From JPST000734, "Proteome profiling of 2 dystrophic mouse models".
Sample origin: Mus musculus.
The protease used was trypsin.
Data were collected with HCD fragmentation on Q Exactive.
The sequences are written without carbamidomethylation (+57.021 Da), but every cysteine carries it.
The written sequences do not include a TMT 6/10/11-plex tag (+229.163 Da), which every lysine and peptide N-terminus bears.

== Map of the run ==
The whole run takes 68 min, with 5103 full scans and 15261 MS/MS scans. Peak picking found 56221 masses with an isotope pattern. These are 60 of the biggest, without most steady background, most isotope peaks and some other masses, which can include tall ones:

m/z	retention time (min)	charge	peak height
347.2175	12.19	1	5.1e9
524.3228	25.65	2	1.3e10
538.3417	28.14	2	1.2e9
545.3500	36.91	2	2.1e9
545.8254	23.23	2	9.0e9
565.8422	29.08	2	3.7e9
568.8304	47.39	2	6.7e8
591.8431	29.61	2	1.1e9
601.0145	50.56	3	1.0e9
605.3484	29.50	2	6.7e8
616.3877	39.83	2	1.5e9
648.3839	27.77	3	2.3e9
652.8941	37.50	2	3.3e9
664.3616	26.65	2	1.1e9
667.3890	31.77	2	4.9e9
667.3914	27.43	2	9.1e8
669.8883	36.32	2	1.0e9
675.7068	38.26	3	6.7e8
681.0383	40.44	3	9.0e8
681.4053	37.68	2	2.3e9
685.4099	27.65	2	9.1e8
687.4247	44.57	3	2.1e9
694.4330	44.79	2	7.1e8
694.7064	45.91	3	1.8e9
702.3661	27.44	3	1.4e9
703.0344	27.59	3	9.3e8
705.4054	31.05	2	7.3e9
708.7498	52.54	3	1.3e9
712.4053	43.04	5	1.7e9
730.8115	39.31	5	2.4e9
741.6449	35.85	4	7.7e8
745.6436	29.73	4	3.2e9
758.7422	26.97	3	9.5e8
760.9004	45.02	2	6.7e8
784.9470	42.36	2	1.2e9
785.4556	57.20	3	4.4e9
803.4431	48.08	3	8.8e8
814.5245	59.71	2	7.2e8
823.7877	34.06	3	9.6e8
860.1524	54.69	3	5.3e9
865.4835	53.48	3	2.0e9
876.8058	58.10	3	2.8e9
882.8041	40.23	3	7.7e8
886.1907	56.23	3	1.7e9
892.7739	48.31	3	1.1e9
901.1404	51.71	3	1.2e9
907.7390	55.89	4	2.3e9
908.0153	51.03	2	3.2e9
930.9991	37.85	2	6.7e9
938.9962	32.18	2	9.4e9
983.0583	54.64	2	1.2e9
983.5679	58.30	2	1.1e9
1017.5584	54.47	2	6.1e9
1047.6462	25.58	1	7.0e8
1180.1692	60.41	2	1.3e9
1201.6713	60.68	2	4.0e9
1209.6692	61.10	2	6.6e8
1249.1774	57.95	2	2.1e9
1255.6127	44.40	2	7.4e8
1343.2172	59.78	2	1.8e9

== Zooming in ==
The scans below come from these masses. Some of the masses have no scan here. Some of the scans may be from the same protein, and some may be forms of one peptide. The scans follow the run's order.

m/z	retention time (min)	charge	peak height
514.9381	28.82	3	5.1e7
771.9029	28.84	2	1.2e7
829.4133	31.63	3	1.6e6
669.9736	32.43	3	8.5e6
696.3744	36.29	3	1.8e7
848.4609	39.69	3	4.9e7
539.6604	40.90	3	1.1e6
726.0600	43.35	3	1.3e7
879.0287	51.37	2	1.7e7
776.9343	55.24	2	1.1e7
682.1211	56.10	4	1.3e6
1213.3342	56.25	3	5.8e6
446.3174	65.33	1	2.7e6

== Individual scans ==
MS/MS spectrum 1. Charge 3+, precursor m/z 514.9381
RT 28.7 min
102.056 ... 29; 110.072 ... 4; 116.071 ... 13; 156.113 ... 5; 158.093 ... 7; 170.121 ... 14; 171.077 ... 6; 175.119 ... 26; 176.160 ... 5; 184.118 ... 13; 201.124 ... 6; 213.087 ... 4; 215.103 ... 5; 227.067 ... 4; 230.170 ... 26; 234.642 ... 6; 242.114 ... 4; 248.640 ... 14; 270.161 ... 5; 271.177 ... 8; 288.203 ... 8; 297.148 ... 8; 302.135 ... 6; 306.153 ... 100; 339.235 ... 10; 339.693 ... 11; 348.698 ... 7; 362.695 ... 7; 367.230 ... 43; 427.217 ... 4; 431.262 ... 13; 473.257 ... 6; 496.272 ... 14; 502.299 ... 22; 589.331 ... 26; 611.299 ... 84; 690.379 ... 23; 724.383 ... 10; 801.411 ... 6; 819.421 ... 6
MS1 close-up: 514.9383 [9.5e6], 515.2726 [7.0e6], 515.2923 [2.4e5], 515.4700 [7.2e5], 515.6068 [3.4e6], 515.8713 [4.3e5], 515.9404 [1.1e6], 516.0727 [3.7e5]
Candidate: HEDLETSAE(me)LR (90%)
Assigned peaks: 306.153 b(3)^2, 611.299 b(3), 367.230 b(1), 102.056 imm E, 175.119 y(1), 230.170 cleaved tag, 589.331 y(5), 690.379 y(6), 502.299 y(4), 248.640 b(2)^2, 496.272 b(2), 431.262 y(3), 184.118 b(1)^2, 724.383 b(4), 339.235 a(1), 297.148 b(3)-H2O^2, 271.177 y(2)-NH3, 288.203 y(2), 158.093 y(1)-NH3, 362.695 b(4)^2, 302.135 int(SAE(me)), 819.421 y(7), 801.411 y(7)-H2O, 215.103 int(AE(me)), 110.072 imm H, 427.217 b(5)^2

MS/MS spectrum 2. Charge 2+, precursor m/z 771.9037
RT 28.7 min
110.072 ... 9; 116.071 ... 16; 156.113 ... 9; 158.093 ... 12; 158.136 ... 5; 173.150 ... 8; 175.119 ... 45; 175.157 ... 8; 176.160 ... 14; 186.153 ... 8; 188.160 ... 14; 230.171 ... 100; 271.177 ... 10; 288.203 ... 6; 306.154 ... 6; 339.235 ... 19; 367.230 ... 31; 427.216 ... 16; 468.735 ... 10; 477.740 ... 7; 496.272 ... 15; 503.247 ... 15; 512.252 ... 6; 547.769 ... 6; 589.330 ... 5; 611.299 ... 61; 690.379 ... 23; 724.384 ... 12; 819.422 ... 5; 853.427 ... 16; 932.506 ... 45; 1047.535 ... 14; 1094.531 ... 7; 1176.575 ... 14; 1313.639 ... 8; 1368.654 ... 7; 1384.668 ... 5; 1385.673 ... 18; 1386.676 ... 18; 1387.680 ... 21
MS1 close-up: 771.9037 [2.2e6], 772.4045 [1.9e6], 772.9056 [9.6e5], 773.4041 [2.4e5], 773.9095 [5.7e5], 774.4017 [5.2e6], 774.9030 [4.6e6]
The same neutral mass as scan 1, at another charge and at about the same time. The peaks in common include scan 1's b(3), b(4), b(5)^2, y(1), y(2), y(5), y(6) and y(7).
Candidate: HEDLETSAE(me)LR (90%)
Assigned peaks: 230.171 cleaved tag, 611.299 b(3), 175.119 y(1), 932.506 y(8), 367.230 b(1), 690.379 y(6), 339.235 a(1), 853.427 b(5), 427.216 b(5)^2, 496.272 b(2), 1176.575 y(10), 1047.535 y(9), 158.093 y(1)-NH3, 724.384 b(4), 271.177 y(2)-NH3, 468.735 b(6)-H2O^2, 110.072 imm H, 1094.531 b(8)-H2O, 477.740 b(6)^2, 547.769 b(8)-H2O^2, 512.252 b(7)-H2O^2, 288.203 y(2), 589.330 y(5), 819.422 y(7)

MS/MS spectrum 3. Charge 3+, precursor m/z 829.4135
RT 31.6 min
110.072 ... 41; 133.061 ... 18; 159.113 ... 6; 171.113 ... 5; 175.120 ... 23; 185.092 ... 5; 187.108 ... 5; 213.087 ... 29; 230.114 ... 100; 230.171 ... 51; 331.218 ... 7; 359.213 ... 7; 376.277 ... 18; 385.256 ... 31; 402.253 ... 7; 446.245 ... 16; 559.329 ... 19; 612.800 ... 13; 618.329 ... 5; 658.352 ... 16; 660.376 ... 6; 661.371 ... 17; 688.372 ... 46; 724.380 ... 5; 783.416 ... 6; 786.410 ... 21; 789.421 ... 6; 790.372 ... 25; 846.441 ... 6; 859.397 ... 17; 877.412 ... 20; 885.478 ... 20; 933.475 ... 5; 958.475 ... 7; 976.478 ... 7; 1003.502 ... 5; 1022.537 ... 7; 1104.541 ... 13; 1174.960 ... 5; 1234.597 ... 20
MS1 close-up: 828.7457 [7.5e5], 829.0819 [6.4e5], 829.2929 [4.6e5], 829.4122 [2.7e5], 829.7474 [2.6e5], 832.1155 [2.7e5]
Candidate: TASEGDSVQLSCHVQGSEPIR (99%)
Assigned peaks: 230.171 cleaved tag, 110.072 imm H, 385.256 y(3), 790.372 b(6), 175.120 y(1), 786.410 y(7), 885.478 y(8), 877.412 b(7), 859.397 b(7)-H2O, 658.352 y(6), 1104.541 b(9), 331.218 b(1), 976.478 b(8), 402.253 b(2), 958.475 b(8)-H2O, 1022.537 y(9), 618.329 b(4)

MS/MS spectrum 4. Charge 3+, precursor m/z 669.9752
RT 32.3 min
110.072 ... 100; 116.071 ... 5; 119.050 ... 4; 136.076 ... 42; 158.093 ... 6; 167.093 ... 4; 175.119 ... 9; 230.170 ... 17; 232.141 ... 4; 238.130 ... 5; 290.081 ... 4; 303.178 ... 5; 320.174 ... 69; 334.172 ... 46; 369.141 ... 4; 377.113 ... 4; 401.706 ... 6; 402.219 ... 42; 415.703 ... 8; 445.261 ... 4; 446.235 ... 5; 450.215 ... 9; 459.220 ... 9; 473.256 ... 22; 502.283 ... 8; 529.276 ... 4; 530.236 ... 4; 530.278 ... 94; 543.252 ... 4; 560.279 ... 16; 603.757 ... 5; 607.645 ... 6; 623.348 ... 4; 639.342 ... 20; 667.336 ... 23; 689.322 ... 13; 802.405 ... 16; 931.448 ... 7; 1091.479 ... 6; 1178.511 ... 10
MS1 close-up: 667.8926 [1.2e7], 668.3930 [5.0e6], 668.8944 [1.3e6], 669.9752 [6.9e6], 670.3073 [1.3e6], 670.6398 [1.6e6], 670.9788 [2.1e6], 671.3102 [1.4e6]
Candidate: GDAGHYSCEIENE(me)AGR (90%)
Assigned peaks: 110.072 imm H, 530.278 b(4), 334.172 b(5)^2, 136.076 imm Y, 402.219 b(2), 667.336 b(5), 473.256 b(3), 639.342 a(5), 230.170 cleaved tag, 560.279 y(5), 802.405 y(7), 689.322 y(6), 1178.511 y(10), 175.119 y(1), 450.215 b(7)-H2O^2, 459.220 b(7)^2, 415.703 b(6)^2, 502.283 a(4), 931.448 y(8), 1091.479 y(9), 401.706 y(7)^2, 158.093 y(1)-NH3, 446.235 y(4), 603.757 b(9)^2, 303.178 y(3), 290.081 int(CE), 445.261 a(3), 232.141 y(2), 543.252 y(5)-NH3, 377.113 int(SCE)

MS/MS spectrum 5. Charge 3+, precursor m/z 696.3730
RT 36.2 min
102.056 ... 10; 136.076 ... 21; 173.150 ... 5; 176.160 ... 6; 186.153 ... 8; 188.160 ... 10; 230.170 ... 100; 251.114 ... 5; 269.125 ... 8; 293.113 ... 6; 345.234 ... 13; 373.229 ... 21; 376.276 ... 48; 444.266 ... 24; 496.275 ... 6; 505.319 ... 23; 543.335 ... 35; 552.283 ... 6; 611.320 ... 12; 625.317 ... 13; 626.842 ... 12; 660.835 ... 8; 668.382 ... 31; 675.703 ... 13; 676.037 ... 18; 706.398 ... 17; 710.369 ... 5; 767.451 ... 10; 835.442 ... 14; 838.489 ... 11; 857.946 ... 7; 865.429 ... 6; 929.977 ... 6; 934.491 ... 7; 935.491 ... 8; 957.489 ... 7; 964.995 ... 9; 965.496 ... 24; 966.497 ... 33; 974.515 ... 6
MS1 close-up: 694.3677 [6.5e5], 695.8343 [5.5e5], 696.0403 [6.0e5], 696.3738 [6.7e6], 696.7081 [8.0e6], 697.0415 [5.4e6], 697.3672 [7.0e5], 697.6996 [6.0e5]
Candidate: E(me)AVYEREEAVYEK (90%)
Assigned peaks: 230.170 cleaved tag, 376.276 y(1), 543.335 b(3), 668.382 y(3), 444.266 b(2), 505.319 y(2), 136.076 imm Y, 373.229 b(1), 706.398 b(4), 835.442 b(5), 625.317 b(8)^2, 345.234 a(1), 626.842 y(8)^2, 838.489 y(5), 767.451 y(4), 102.056 imm E, 660.835 b(9)^2, 857.946 y(12)^2, 974.515 b(6)-NH3, 496.275 b(6)^2, 293.113 int(YE), 552.283 b(7)-NH3^2, 710.369 b(10)^2

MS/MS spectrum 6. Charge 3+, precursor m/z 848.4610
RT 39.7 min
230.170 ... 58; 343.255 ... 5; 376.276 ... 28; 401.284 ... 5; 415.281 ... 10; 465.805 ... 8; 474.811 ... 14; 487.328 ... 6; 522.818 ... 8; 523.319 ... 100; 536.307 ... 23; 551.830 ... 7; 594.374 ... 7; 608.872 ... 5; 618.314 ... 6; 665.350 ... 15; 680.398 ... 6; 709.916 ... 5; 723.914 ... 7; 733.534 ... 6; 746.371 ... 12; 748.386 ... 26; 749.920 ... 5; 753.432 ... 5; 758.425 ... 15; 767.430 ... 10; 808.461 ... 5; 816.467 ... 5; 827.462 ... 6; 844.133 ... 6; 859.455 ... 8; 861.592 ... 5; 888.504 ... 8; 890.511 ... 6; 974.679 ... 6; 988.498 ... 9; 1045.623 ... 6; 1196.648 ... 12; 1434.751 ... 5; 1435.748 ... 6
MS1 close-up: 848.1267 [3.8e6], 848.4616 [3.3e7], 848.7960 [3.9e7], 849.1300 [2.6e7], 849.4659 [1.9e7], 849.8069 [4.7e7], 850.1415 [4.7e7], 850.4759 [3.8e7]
Candidate: LKETN(deam)GLSGSSVVM(ox)ECK (99%)
Assigned peaks: 523.319 b(5)^2, 230.170 cleaved tag, 376.276 y(1), 748.386 y(4)-CH4SO, 536.307 y(2), 665.350 y(3), 758.425 b(11)-H2O^2, 767.430 b(11)^2, 415.281 b(3)^2, 465.805 b(4)^2, 551.830 b(6)^2, 723.914 b(10)^2, 1045.623 b(5), 1435.748 y(12)-CH4SO iso1, 680.398 b(9)^2, 1434.751 y(12)-CH4SO, 343.255 b(1)

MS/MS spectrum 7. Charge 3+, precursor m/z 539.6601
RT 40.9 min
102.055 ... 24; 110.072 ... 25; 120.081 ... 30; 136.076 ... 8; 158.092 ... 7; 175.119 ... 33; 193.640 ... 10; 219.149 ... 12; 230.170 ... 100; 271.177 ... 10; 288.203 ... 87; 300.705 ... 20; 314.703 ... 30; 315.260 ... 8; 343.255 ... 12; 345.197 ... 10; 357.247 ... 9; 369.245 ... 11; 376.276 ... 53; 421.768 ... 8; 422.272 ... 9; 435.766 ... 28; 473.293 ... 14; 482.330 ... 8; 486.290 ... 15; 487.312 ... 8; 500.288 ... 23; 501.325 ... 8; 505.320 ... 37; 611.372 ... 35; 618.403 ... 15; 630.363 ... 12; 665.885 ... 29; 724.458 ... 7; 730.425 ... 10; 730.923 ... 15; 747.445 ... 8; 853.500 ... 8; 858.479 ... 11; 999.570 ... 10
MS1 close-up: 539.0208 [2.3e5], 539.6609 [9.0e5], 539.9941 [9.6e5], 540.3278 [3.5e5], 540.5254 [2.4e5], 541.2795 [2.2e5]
Candidate: RLEIEELEK (99%)
Assigned peaks: 230.170 cleaved tag, 376.276 y(1), 505.320 y(2), 611.372 b(3)-NH3, 314.703 b(3)^2, 435.766 b(5)^2, 102.055 imm E, 500.288 b(6)^2, 618.403 y(3), 858.479 y(5)-H2O, 730.425 y(4)-NH3, 999.570 b(6), 193.640 b(1)^2, 853.500 b(5)-NH3, 482.330 b(2)-NH3, 487.312 y(2)-H2O, 747.445 y(4), 724.458 b(4)-NH3

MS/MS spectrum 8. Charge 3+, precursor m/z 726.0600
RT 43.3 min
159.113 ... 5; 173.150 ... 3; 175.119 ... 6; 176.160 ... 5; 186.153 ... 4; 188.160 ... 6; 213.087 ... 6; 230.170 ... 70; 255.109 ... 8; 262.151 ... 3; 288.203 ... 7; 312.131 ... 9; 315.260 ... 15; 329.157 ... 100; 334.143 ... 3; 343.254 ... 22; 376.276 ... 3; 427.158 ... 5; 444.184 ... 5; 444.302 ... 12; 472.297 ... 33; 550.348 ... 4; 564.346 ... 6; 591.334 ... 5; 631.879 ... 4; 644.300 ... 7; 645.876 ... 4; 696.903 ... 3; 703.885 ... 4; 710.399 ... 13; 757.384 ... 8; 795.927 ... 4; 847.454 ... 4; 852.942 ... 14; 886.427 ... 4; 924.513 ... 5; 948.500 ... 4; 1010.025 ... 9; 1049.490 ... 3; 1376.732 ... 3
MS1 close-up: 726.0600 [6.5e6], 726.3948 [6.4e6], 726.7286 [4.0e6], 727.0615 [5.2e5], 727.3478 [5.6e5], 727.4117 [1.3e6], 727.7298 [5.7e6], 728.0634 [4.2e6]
Candidate: LEPSNKYEISIDGD(-h2o)R (90%)
Assigned peaks: 329.157 y(3), 230.170 cleaved tag, 472.297 b(2), 343.254 b(1), 315.260 a(1), 852.942 y(13)^2, 710.399 b(8)^2, 444.302 a(2), 312.131 y(3)-NH3, 757.384 y(7), 255.109 y(2)-NH3, 644.300 y(6), 175.119 y(1), 564.346 b(6)^2, 924.513 b(12)^2, 427.158 y(4)-NH3, 444.184 y(4), 703.885 y(10)^2, 948.500 int(PSNKYE), 645.876 b(7)^2, 886.427 y(8), 1049.490 y(9)

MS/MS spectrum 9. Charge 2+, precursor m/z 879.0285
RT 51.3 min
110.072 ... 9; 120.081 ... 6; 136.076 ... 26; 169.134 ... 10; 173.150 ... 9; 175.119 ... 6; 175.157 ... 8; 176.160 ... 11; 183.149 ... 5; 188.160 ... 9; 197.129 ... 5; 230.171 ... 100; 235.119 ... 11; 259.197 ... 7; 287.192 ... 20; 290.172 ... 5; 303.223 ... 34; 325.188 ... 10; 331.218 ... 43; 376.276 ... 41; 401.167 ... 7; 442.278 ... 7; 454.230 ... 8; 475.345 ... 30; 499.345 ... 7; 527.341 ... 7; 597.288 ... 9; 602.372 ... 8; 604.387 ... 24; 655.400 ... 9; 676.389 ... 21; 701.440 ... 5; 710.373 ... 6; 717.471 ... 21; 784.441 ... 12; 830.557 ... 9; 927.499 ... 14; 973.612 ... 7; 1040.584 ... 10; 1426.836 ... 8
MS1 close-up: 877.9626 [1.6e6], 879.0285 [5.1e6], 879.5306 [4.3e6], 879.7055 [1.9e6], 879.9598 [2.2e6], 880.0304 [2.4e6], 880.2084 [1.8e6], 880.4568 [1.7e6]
Candidate: TPVQEE(me)IIEVK (90%)
Assigned peaks: 230.171 cleaved tag, 331.218 b(1), 376.276 y(1), 303.223 a(1), 475.345 y(2), 604.387 y(3), 717.471 y(4), 927.499 b(6), 784.441 b(5), 169.134 int(PV-CO), 1040.584 b(7), 325.188 int(PVQ), 655.400 b(4), 830.557 y(5), 597.288 int(PVQEE(me)), 1426.836 y(10), 454.230 int(PVQE), 973.612 y(6), 401.167 int(QEE(me)), 527.341 b(3), 499.345 a(3), 710.373 int(PVQEE(me)I), 197.129 int(PV)

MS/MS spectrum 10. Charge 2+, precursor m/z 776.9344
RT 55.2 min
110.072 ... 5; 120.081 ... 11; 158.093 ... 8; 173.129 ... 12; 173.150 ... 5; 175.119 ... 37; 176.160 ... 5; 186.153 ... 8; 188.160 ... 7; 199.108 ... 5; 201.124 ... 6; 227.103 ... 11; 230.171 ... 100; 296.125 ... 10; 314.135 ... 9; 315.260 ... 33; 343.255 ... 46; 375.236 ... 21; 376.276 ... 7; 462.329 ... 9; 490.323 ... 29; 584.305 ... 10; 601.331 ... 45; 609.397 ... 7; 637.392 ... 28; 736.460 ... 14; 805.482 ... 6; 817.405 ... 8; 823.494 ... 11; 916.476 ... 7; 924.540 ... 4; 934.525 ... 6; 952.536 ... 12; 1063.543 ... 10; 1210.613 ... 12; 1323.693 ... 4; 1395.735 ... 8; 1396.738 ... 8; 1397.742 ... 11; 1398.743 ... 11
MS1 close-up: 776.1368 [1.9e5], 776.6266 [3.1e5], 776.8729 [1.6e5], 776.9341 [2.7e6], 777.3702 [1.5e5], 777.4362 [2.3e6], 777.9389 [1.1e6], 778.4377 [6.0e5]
Candidate: LFFVSEPQ(deam)SIR (95%)
Assigned peaks: 230.171 cleaved tag, 343.255 b(1), 601.331 y(5), 175.119 y(1), 315.260 a(1), 490.323 b(2), 637.392 b(3), 375.236 y(3), 736.460 b(4), 1210.613 y(10), 952.536 b(6), 173.129 int(SI-CO), 120.081 imm F, 823.494 b(5), 227.103 int(EP), 1063.543 y(9), 296.125 int(SEP-H2O), 584.305 y(5)-NH3, 462.329 a(2), 314.135 int(SEP), 158.093 y(1)-NH3, 817.405 y(7), 609.397 a(3), 916.476 y(8), 805.482 b(5)-H2O, 934.525 b(6)-H2O, 201.124 int(SI), 199.108 int(EP-CO), 924.540 a(6)

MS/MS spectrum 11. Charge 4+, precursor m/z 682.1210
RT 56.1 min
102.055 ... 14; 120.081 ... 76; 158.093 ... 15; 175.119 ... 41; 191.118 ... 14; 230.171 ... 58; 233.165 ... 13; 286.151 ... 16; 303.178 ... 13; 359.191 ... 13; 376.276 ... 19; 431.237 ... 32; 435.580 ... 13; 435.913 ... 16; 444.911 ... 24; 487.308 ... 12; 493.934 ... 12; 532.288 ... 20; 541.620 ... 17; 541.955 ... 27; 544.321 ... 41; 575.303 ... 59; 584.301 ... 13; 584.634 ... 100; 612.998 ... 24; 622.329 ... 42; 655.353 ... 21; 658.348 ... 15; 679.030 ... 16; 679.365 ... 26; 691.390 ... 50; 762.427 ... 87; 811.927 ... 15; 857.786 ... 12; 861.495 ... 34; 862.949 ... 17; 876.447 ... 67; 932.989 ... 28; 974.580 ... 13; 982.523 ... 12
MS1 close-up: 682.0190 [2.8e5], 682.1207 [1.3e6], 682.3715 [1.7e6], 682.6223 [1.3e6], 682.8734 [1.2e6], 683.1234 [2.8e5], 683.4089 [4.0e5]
Candidate: SERDEKEFE(me)ELVAFIQQR (25%) or SERDEKE(me)FEELVAFIQQR (25%) or SERDE(me)KEFEELVAFIQQR (25%) or SE(me)RDEKEFEELVAFIQQR (5%) or something unlisted (20%)
Assigned peaks, assuming the first: 584.634 b(10)^3, 762.427 y(6), 120.081 imm F, 876.447 b(10)^2, 230.171 cleaved tag, 691.390 y(5), 622.329 b(11)^3, 544.321 y(4), 175.119 y(1), 861.495 y(7), 431.237 y(3), 932.989 b(11)^2, 541.955 b(9)^3 iso1, 679.365 b(13)^3 iso1, 444.911 b(7)^3, 655.353 b(12)^3, 541.620 b(9)^3, 679.030 b(13)^3, 286.151 y(2)-NH3, 811.927 b(9)^2, 658.348 b(7)-NH3^2, 158.093 y(1)-NH3, 102.055 imm E, 303.178 y(2), 974.580 y(8), 359.191 b(4)^2, 487.308 int(EK), 982.523 b(12)^2, 493.934 b(8)^3

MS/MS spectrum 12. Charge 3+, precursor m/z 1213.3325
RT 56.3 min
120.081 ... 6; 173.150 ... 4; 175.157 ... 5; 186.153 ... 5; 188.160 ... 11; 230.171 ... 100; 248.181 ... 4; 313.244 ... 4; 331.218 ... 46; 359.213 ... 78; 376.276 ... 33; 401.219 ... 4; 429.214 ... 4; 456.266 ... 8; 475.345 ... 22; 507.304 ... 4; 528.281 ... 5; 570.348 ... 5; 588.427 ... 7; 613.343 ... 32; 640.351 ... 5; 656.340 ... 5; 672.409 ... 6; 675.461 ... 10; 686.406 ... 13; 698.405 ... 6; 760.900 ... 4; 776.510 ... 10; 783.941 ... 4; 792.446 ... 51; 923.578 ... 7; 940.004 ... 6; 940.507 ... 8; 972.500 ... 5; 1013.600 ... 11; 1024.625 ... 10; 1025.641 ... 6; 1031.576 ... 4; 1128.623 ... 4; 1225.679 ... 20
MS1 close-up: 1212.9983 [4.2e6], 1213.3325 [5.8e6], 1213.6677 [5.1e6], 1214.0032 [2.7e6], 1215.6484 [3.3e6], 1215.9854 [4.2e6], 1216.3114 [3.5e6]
Candidate: EPPSFVQKPDPM(ox)DVLTGSNVTFTSIVK via the M+1 peak (75%) or EPPSFVQKPDPM(ox)DVLTGSN(deam)VTFTSIVK (5%) or something unlisted (20%)
Assigned peaks, assuming the first: 230.171 cleaved tag, 359.213 b(1), 792.446 b(10)^2, 331.218 a(1), 376.276 y(1), 475.345 y(2), 686.406 b(8)^2, 776.510 y(5), 1024.625 y(7), 675.461 y(4), 456.266 b(2), 923.578 y(6), 588.427 y(3), 120.081 imm F, 698.405 int(QKPD), 528.281 int(PPSFV), 640.351 b(4), 570.348 int(KPD), 656.340 int(PPSFVQ), 429.214 int(PPSF)

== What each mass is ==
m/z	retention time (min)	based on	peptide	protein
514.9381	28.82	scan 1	HEDLETSAE(me)LR	Ttn
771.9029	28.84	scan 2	HEDLETSAE(me)LR	Ttn
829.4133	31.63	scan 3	TASEGDSVQLSCHVQGSEPIR	Ttn
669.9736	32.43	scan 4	GDAGHYSCEIENE(me)AGR	Ttn
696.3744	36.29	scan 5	E(me)AVYEREEAVYEK	Ttn
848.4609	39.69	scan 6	LKETN(deam)GLSGSSVVM(ox)ECK	Ttn
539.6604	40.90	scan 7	RLEIEELEK	Ttn
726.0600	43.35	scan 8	LEPSNKYEISIDGD(-h2o)R	Ttn
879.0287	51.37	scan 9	TPVQEE(me)IIEVK	Ttn
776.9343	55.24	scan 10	LFFVSEPQ(deam)SIR	Ttn
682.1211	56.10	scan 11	SERDEKEFE(me)ELVAFIQQR (site uncertain)	Ttn
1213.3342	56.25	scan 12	EPPSFVQKPDPM(ox)DVLTGSNVTFTSIVK via the M+1 peak (uncertain)	Ttn
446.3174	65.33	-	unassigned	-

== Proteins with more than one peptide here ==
- Scans 1, 2, 3, 4, 5, 6, 7, 8, 9, 10, 11 and 12: 11 peptides of Titin (Ttn, A2ASS6). These scans cover residues 6939-6954, 8576-8592, 8661-8687, 9244-9264, 9342-9352, 9511-9537, 9585-9599, 9706-9716, 9941-9953 and 10107-10117 of its 35213 residues.